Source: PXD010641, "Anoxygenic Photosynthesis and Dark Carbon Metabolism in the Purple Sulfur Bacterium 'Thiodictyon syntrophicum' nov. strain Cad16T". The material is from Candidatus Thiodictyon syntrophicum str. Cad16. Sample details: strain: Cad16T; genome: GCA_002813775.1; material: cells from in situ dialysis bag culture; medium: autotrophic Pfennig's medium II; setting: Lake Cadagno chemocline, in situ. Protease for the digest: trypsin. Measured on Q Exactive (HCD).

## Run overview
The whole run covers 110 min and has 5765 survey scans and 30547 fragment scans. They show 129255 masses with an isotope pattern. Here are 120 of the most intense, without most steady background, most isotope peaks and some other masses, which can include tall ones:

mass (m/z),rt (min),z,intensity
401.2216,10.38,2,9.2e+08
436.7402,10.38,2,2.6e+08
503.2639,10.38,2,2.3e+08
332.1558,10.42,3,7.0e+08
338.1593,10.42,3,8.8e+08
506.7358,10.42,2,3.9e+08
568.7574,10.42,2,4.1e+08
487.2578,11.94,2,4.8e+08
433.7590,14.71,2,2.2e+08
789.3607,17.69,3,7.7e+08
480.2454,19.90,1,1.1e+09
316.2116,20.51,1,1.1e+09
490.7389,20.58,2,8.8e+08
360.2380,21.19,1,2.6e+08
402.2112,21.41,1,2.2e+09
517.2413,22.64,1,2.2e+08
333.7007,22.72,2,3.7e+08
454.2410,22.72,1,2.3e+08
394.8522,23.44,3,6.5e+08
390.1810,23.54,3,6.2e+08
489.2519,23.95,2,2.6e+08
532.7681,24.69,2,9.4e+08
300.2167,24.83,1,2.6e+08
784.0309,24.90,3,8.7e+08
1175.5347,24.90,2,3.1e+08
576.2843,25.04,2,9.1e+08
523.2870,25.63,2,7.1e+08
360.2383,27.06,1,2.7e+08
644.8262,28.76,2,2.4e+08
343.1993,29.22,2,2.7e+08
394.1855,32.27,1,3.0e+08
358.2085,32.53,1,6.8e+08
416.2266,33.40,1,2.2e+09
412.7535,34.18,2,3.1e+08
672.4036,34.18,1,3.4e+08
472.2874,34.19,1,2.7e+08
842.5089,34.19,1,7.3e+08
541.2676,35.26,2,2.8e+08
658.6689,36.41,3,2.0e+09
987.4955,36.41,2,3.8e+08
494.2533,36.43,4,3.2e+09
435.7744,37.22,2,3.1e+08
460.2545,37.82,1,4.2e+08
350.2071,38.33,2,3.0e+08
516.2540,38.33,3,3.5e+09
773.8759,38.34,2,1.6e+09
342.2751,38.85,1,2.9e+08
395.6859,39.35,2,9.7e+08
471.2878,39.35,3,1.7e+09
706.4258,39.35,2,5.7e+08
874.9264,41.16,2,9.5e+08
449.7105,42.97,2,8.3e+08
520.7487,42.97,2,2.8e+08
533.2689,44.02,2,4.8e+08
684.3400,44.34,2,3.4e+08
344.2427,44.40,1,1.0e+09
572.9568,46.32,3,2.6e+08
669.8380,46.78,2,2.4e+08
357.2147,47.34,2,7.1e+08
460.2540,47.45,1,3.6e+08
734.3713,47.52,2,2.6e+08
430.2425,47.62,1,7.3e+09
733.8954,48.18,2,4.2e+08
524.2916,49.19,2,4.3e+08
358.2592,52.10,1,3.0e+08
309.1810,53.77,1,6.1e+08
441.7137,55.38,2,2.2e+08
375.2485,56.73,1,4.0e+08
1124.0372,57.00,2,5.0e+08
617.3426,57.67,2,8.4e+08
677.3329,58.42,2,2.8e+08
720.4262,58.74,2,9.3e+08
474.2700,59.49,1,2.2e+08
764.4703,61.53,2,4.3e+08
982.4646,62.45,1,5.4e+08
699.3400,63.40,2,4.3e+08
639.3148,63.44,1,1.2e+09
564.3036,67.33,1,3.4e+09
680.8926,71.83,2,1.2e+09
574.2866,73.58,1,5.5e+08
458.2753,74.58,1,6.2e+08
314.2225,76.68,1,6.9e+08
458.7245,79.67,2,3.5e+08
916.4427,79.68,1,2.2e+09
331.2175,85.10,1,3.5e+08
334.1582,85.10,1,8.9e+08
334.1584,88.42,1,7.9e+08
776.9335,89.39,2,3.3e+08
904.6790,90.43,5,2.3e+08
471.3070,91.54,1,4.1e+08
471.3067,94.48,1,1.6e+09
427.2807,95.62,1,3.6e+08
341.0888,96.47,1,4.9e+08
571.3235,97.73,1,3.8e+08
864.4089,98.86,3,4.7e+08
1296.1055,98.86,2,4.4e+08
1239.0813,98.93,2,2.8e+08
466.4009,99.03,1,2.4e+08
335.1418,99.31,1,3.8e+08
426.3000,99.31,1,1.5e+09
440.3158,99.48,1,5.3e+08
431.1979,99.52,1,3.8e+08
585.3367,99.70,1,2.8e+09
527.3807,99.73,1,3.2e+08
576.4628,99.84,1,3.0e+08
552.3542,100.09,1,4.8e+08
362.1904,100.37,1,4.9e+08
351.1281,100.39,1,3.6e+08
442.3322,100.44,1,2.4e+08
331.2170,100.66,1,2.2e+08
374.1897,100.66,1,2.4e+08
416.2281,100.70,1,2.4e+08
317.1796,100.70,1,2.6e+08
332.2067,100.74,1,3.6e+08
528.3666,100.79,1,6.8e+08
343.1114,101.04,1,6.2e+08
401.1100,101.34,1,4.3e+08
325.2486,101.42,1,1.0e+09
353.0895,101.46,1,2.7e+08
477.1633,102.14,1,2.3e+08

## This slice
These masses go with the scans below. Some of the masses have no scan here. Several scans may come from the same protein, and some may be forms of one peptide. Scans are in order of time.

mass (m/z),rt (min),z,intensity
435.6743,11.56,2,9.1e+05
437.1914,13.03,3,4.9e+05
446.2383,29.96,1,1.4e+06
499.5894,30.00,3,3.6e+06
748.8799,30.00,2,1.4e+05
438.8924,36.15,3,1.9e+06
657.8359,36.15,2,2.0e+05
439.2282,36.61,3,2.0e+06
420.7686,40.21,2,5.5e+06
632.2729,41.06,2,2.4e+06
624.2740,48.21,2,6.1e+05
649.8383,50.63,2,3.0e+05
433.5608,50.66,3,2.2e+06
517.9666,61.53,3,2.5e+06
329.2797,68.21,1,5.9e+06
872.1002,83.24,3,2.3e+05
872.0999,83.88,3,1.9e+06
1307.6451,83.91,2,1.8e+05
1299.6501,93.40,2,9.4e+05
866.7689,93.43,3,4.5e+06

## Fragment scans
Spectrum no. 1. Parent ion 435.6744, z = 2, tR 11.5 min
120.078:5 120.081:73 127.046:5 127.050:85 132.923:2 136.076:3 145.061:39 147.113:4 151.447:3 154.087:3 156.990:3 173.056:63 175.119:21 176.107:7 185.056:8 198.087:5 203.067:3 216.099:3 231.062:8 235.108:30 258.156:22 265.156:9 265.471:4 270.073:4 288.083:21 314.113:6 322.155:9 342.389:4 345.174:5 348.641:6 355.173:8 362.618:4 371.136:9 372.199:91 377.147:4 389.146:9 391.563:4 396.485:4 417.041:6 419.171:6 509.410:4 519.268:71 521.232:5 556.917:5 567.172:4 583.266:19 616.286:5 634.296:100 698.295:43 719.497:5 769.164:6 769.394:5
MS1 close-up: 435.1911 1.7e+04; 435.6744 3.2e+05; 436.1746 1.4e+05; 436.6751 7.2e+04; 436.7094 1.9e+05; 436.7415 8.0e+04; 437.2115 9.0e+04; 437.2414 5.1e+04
Peak labels:
y1: 175.119
y2: 322.155
y4: 583.266
y5: 698.295
b2: 173.056
b3: 288.083
y2-64: 258.156
y3-64: 372.199
y3-17: 419.171
y4-64: 519.268
y5-64: 634.296
b3-18: 270.073
a2: 145.061
int(DFN): 377.147
Imm-F: 120.081
Best match: GDDFNM[+15.9949]R
Reliability: 0.95
Lower-ranked matches: none found

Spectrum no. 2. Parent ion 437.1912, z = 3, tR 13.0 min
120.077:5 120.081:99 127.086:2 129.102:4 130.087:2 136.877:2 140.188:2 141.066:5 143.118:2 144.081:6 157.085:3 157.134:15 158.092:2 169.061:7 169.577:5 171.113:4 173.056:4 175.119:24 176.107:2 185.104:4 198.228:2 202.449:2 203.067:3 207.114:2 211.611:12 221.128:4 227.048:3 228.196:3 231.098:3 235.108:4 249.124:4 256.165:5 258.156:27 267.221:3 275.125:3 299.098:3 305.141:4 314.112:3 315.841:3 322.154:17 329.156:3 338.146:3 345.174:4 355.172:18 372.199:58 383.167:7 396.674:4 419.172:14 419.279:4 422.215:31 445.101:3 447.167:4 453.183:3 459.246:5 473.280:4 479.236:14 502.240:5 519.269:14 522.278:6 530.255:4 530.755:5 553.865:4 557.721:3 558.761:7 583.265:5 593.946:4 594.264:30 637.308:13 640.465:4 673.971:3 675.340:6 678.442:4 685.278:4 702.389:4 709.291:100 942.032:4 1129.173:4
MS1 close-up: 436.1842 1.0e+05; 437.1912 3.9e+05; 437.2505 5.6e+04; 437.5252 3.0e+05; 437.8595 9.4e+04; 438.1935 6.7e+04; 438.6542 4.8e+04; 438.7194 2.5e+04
Compared with scan 1, this peptide measures about 439.22 Da heavier. The peaks in common include that scan's y1, y2 and y4.
Peak labels:
y1: 175.119
y2: 322.154
y4: 583.265
b5^2+: 249.124
y1-17: 158.092
y2-64: 258.156
y3-64: 372.199
y3-17: 419.172
y4-64: 519.269
b2-18: 169.061
b4-18: 422.215
b4-18^2+: 211.611
b5-18: 479.236
b6-18: 594.264
b7-18: 709.291
int(GD): 173.056
int(RGD): 329.156
Imm-F: 120.081
Best match: EGPRGDDFNM[+15.9949]R
Reliability: 0.60
Lower-ranked matches: none found

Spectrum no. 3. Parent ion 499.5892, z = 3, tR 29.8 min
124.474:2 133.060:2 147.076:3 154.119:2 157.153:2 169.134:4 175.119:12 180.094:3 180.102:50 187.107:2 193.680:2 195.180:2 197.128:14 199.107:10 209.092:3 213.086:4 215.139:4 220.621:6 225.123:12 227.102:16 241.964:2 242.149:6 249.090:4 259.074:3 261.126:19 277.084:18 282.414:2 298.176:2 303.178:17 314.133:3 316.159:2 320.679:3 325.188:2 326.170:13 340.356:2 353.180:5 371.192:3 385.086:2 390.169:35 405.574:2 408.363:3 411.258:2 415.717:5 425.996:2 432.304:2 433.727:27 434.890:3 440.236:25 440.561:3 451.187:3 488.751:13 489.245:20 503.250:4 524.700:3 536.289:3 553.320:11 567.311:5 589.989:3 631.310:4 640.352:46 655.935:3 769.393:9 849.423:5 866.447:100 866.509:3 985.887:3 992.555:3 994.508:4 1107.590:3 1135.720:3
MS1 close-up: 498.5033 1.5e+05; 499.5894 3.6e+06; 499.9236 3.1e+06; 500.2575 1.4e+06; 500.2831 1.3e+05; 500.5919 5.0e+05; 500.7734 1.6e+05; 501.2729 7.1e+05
Peak labels:
y1: 175.119
y2: 303.178
y3: 440.236
y3^2+: 220.621
y4: 553.320
y5: 640.352
y5^2+: 320.679
y6: 769.393
y7: 866.447
y7^2+: 433.727
y8: 994.508
y9: 1107.590
b2: 261.126
b3: 390.169
b4: 503.250
b5: 631.310
y4-17: 536.289
y7-17: 849.423
y8-18^2+: 488.751
y8-17^2+: 489.245
b2-64: 197.128
b3-64: 326.170
b5-64: 567.311
int(PE-28): 199.107
int(PE-18): 209.092
int(PE): 227.102
int(LQ): 242.149
int(M[+15.9949]E-28): 249.090
int(M[+15.9949]E-18): 259.074
int(M[+15.9949]E): 277.084
int(PES): 314.133
int(ELQ-18): 353.180
int(ELQ): 371.192
Best match: IM[+15.9949]ELQPESLHQR
Reliability: 0.99
Lower-ranked matches: none found

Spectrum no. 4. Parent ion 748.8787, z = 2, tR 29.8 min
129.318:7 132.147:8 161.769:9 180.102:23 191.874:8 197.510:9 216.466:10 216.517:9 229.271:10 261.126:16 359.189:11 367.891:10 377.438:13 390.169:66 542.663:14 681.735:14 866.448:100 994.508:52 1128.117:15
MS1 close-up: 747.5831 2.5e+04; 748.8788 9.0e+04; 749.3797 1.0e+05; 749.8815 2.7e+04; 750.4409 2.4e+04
Same neutral mass as scan 3, at another charge and at about the same time. Recurring here: scan 3's b2, b3, y7 and y8.
Peak labels:
y7: 866.448
y8: 994.508
b2: 261.126
b3: 390.169
Best match: IM[+15.9949]ELQPESLHQR
Reliability: 0.90
Lower-ranked matches: none found

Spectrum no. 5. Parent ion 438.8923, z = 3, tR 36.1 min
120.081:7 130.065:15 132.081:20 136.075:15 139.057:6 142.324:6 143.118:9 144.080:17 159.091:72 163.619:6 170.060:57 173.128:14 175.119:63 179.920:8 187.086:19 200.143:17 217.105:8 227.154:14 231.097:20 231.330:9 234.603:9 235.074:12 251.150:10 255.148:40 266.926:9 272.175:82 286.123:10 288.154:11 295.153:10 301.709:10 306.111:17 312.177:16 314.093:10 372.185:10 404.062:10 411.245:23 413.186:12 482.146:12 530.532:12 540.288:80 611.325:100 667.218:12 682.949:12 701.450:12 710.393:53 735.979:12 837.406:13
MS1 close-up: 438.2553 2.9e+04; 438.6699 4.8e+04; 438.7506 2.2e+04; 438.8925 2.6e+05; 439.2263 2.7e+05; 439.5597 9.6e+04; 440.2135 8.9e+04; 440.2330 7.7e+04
Peak labels:
y1: 175.119
y2: 312.177
y3: 411.245
y4: 540.288
y5: 611.325
y6: 710.393
y2-17: 295.153
a2: 272.175
int(SM[+15.9949]): 235.074
int(ASM[+15.9949]): 306.111
Imm-W: 159.091
Best match: WIASM[+15.9949]VAEVHR
Reliability: 0.99
Lower-ranked matches: none found

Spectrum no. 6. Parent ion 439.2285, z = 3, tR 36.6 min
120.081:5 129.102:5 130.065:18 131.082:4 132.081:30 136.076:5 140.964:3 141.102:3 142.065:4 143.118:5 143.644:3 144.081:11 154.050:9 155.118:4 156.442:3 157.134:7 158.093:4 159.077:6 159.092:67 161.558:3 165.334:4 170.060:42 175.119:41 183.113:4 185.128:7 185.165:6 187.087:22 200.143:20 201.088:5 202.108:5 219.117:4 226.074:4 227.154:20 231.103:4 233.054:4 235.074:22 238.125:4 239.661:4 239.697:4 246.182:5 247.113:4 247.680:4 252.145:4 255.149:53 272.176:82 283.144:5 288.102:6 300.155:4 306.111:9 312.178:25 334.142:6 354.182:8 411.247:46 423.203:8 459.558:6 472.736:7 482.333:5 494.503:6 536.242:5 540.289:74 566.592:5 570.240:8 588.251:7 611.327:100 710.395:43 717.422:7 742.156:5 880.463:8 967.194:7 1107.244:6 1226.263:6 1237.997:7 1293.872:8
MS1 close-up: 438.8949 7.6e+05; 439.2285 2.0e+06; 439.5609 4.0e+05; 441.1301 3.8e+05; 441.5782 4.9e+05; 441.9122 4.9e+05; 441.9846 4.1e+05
Peak labels:
y1: 175.119
y2: 312.178
y3: 411.247
y4: 540.289
y5: 611.327
y6: 710.395
y8^2+: 472.736
y1-17: 158.093
y8-64: 880.463
a2: 272.176
int(AS-28): 131.082
int(IA-28): 157.134
int(AS): 159.077
int(IA): 185.128
int(AE): 201.088
int(M[+15.9949]V-28): 219.117
int(SM[+15.9949]): 235.074
int(M[+15.9949]V): 247.113
int(ASM[+15.9949]-18): 288.102
int(VAE): 300.155
int(ASM[+15.9949]): 306.111
int(SM[+15.9949]V): 334.142
Imm-W: 159.092
Best match: WIASM[+15.9949]VAEVHR as its M+1 isotope
Reliability: 0.99
Lower-ranked matches: none found

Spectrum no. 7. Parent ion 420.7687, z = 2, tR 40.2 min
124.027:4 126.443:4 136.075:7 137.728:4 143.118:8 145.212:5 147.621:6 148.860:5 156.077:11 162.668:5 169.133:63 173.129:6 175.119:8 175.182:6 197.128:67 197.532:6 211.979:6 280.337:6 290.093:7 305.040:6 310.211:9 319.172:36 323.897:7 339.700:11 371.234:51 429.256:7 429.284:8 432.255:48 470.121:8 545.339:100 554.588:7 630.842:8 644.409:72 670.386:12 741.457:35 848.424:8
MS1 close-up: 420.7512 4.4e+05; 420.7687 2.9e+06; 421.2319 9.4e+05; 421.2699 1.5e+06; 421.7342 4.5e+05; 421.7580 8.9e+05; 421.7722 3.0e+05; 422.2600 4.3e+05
Peak labels:
y1: 175.119
y3: 319.172
y4: 432.255
y5: 545.339
y6: 644.409
y7: 741.457
y7^2+: 371.234
b2: 197.128
a2: 169.133
int(PVI): 310.211
Best match: VPVILGSR
Reliability: 0.99
Lower-ranked matches: none found

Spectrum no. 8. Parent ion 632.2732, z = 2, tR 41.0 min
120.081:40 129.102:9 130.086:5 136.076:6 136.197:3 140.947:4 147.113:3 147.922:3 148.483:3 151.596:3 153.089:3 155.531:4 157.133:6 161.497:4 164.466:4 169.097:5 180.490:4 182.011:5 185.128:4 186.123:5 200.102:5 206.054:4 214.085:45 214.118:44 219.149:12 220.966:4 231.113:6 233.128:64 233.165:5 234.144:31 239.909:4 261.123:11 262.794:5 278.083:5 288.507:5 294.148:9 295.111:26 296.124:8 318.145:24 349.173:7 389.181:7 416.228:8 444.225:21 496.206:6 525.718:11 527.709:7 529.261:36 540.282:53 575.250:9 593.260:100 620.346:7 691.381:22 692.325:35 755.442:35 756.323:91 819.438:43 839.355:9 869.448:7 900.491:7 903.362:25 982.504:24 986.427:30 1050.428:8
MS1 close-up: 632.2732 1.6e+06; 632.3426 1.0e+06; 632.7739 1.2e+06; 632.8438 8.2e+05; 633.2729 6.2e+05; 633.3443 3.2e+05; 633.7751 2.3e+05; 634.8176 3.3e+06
Peak labels:
y1: 147.113
y2: 234.144
y3: 349.173
y4: 496.206
y5: 593.260
y6: 756.323
y7: 903.362
y8: 1050.428
y8^2+: 525.718
y9^2+: 575.250
b3: 214.118
y1-18: 129.102
y1-17: 130.086
y5-64: 529.261
y6-64: 692.325
y7-64: 839.355
y8-64: 986.427
b5-64: 444.225
a3: 186.123
Imm-F: 120.081
Imm-Y: 136.076
Best match: GGVFM[+15.9949]YPM[+15.9949]DSK
Reliability: 0.99
Lower-ranked matches: none found
Likely co-fragmented peptide: LAPYGAAGVAVM[+15.9949]K (2+), giving b2 185.128, y2 294.148, y6 620.346, y7 691.381, y9 819.438, y10 982.504

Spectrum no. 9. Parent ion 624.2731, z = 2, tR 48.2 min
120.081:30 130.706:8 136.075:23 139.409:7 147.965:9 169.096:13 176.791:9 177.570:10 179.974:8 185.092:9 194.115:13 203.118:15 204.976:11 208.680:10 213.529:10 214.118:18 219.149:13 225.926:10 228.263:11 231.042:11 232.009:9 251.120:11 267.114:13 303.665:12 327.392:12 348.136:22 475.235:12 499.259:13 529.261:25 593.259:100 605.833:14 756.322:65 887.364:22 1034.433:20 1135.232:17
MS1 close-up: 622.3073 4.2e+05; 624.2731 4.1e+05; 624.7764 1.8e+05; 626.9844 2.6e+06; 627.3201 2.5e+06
Against scan 8, this peptide measures about 16.00 Da lighter. The peaks in common include that scan's b3, y5 and y6. Moved by the same mass: that scan's y7 to 887.364, y8 to 1034.433.
Peak labels:
y5: 593.259
y6: 756.322
y7: 887.364
y8: 1034.433
b3: 214.118
y5-64: 529.261
Imm-F: 120.081
Imm-Y: 136.075
Best match: GGVFMYPM[+15.9949]DSK
Reliability: 0.90
Lower-ranked matches: none found

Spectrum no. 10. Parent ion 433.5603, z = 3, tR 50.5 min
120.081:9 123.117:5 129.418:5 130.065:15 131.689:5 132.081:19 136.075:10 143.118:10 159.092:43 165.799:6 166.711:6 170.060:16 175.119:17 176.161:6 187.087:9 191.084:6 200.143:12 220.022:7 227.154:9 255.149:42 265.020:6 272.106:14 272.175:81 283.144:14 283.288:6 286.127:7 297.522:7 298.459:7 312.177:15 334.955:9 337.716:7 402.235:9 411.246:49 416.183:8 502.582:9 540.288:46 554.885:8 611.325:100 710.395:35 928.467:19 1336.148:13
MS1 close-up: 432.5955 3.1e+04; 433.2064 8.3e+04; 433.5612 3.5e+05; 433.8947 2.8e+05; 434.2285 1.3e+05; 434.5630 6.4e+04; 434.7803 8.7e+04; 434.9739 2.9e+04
Relative to scan 5, this peptide measures about 16.00 Da lighter. The peaks in common include scan 5's y1, y2, y3, y4, y5 and y6.
Peak labels:
y1: 175.119
y2: 312.177
y3: 411.246
y4: 540.288
y5: 611.325
y6: 710.395
y8: 928.467
a2: 272.175
Imm-W: 159.092
Best match: WIASMVAEVHR
Reliability: 0.99
Lower-ranked matches: none found

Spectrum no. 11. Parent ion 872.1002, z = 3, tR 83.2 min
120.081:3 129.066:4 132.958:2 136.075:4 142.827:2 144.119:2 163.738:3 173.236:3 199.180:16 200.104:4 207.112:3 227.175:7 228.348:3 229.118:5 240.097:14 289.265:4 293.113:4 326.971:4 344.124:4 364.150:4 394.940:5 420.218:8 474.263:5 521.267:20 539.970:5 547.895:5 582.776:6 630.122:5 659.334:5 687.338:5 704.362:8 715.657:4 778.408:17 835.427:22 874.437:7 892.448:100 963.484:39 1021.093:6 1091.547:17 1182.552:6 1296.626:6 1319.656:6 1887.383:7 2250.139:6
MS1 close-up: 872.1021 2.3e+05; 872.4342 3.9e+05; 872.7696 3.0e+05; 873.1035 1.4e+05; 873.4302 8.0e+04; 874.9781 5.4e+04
Peak labels:
y4: 420.218
y5: 521.267
y8: 778.408
y9: 835.427
y10: 892.448
y11: 963.484
y12: 1091.547
y14: 1319.656
b2: 227.175
b6: 704.362
b10: 1182.552
y10-18: 874.437
b6-17: 687.338
a2: 199.180
int(AG): 129.066
int(QA): 200.104
int(VE): 229.118
int(YE): 293.113
int(YEA): 364.150
Imm-F: 120.081
Imm-Y: 136.075
Best match: LLYEANPM[+15.9949]SFIVEQAGGGSITGTSR
Reliability: 0.90
Lower-ranked matches: none found

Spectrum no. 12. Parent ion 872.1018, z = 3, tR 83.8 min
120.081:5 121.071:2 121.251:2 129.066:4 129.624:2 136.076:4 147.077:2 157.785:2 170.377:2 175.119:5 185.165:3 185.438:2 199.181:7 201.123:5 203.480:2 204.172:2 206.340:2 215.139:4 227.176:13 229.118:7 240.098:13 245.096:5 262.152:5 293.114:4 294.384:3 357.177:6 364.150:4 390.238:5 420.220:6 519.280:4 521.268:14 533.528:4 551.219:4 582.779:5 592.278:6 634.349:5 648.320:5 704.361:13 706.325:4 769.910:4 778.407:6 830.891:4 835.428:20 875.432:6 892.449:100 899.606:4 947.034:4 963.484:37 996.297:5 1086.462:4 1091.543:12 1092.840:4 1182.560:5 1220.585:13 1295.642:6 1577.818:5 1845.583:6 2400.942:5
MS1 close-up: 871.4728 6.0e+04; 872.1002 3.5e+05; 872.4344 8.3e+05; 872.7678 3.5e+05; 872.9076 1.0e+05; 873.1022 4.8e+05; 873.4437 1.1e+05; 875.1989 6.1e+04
Same precursor as scan 11. The peaks in common include that scan's b10, y4, y5, y8, y9, y10, y11 and y12.
Peak labels:
y1: 175.119
y2: 262.152
y4: 420.220
y5: 521.268
y6: 634.349
y8: 778.407
y9: 835.428
y10: 892.449
y11: 963.484
y12: 1091.543
y13: 1220.585
b2: 227.176
b3: 390.238
b4: 519.280
b6: 704.361
b10: 1182.560
b11: 1295.642
y10-17: 875.432
a2: 199.181
int(AG): 129.066
int(SI): 201.123
int(IT): 215.139
int(VE): 229.118
int(PM[+15.9949]): 245.096
int(YE): 293.114
int(VEQ): 357.177
int(YEA): 364.150
int(PM[+15.9949]SFI): 592.278
Imm-F: 120.081
Imm-Y: 136.076
Best match: LLYEANPM[+15.9949]SFIVEQAGGGSITGTSR
Reliability: 0.99
Lower-ranked matches: none found

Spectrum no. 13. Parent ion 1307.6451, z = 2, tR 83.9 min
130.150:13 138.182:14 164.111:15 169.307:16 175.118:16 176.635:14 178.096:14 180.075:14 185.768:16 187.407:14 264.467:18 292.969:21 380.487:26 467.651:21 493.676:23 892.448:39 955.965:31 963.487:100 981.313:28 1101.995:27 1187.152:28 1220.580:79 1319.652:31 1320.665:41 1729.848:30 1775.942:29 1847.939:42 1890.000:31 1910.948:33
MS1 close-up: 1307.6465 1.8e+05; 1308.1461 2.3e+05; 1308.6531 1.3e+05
The same neutral mass as scan 11, in a different charge state. The peaks in common include scan 11's y10, y11 and y14.
Peak labels:
y1: 175.118
y10: 892.448
y11: 963.487
y13: 1220.580
y14: 1319.652
y19: 1910.948
y19^2+: 955.965
y14 isotope: 1320.665
Best match: LLYEANPM[+15.9949]SFIVEQAGGGSITGTSR
Reliability: 0.90
Lower-ranked matches: none found

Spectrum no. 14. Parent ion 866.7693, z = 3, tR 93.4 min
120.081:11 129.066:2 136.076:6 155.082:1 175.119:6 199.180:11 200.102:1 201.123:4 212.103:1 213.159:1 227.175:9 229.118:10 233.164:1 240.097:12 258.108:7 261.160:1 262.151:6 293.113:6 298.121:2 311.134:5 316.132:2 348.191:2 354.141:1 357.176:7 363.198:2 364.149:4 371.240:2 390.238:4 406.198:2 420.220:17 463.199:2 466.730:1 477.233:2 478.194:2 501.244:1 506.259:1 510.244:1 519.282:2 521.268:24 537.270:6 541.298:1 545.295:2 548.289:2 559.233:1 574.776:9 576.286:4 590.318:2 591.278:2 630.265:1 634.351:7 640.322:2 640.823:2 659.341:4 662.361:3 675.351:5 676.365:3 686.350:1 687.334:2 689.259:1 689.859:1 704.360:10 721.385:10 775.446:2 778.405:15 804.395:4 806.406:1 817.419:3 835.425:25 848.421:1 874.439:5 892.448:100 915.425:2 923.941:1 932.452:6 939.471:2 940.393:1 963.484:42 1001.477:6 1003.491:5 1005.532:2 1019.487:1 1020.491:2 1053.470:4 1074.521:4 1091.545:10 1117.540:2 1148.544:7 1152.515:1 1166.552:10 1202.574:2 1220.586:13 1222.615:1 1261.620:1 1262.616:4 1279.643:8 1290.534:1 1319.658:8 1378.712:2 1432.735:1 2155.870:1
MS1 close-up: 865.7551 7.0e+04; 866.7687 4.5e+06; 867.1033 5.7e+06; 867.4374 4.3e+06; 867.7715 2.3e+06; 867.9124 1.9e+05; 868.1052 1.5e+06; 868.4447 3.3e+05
Against scan 13, the neutral mass is about 15.99 Da lighter. Recurring here: scan 13's y1, y10, y11, y13 and y14.
Peak labels:
y1: 175.119
y2: 262.151
y3: 363.198
y4: 420.220
y5: 521.268
y6: 634.351
y7: 721.385
y8: 778.405
y9: 835.425
y10: 892.448
y11: 963.484
y12: 1091.545
y13: 1220.586
y14: 1319.658
y15: 1432.735
b2: 227.175
b3: 390.238
b4: 519.282
b5: 590.318
b6: 704.360
b8: 932.452
b9: 1019.487
b10: 1166.552
b11: 1279.643
b12: 1378.712
y9-18: 817.419
y10-18: 874.439
y12-17: 1074.521
y12-18^2+: 537.270
y13-18: 1202.574
b6-18: 686.350
b6-17: 687.334
b8-17: 915.425
b9-18: 1001.477
b10-18: 1148.544
b11-18: 1261.620
b11-17: 1262.616
a2: 199.180
a6: 676.365
int(AG): 129.066
int(QA): 200.102
int(SI): 201.123
int(NP): 212.103
int(IV): 213.159
int(VE): 229.118
int(FI-28): 233.164
int(EQ-18): 240.097
int(EQ): 258.108
int(FI): 261.160
int(YE): 293.113
int(PMS-18): 298.121
int(PMS): 316.132
int(SFI): 348.191
int(VEQ): 357.176
int(YEA): 364.149
int(LYE): 406.198
int(PMSF): 463.199
int(LYEA): 477.233
int(YEAN): 478.194
int(PMSFI): 576.286
int(PMSFIV): 675.351
Imm-F: 120.081
Imm-Y: 136.076
Best match: LLYEANPMSFIVEQAGGGSITGTSR
Reliability: 0.99
Lower-ranked matches: none found

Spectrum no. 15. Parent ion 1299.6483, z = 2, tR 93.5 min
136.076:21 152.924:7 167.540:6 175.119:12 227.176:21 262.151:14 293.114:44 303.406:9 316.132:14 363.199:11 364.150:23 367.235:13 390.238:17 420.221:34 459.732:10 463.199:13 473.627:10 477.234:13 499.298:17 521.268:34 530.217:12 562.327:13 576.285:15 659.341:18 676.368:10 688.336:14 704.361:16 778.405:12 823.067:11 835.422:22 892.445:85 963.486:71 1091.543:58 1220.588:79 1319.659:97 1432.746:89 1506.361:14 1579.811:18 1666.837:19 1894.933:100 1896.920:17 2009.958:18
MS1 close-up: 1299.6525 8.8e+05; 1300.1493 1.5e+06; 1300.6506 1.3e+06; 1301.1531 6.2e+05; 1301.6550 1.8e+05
Same neutral mass as scan 14, in a different charge state and at about the same time. Shared peaks include scan 14's y8, y9, y10, y11, y12, y13, y14 and y15.
Peak labels:
y1: 175.119
y2: 262.151
y3: 363.199
y4: 420.221
y5: 521.268
y8: 778.405
y9: 835.422
y10: 892.445
y11: 963.486
y12: 1091.543
y13: 1220.588
y14: 1319.659
y15: 1432.746
y16: 1579.811
y17: 1666.837
y19: 1894.933
b2: 227.176
b3: 390.238
b6: 704.361
a6: 676.368
int(YE): 293.114
int(PMS): 316.132
int(YEA): 364.150
int(PMSF): 463.199
int(LYEA): 477.234
int(PMSFI): 576.285
Imm-Y: 136.076
Best match: LLYEANPMSFIVEQAGGGSITGTSR
Reliability: 0.99
Lower-ranked matches: none found

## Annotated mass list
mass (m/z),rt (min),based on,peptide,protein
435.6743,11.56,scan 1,GDDFNM[+15.9949]R,fbp
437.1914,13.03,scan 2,EGPRGDDFNM[+15.9949]R (uncertain),"fbp, if the peptide is right"
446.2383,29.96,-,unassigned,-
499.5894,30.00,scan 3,IM[+15.9949]ELQPESLHQR,fbp
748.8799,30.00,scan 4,IM[+15.9949]ELQPESLHQR,fbp
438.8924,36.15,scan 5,WIASM[+15.9949]VAEVHR,fbp
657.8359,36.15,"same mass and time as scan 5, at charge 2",WIASM[+15.9949]VAEVHR,fbp
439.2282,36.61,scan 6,WIASM[+15.9949]VAEVHR as its M+1 isotope,fbp
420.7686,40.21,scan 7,VPVILGSR,fbp
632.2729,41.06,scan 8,GGVFM[+15.9949]YPM[+15.9949]DSK,fbp
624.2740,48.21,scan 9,GGVFMYPM[+15.9949]DSK,fbp
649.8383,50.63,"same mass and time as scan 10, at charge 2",WIASMVAEVHR,fbp
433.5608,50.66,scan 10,WIASMVAEVHR,fbp
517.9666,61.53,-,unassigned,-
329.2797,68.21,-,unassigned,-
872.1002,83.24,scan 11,LLYEANPM[+15.9949]SFIVEQAGGGSITGTSR,fbp
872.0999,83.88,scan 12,LLYEANPM[+15.9949]SFIVEQAGGGSITGTSR,fbp
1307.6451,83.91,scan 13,LLYEANPM[+15.9949]SFIVEQAGGGSITGTSR,fbp
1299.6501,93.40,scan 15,LLYEANPMSFIVEQAGGGSITGTSR,fbp
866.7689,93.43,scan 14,LLYEANPMSFIVEQAGGGSITGTSR,fbp

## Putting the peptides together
- Scans 1, 3, 4, 5, 6, 7, 8, 9, 10, 11, 12, 13, 14 and 15: 6 peptides of Fructose-1,6-bisphosphatase class 1 (fbp, A0A2K8UEU4, Candidatus Thiodictyon). These scans cover residues 236-253, 258-268 and 280-324 of its 337 residues. Scan 2 may belong here too.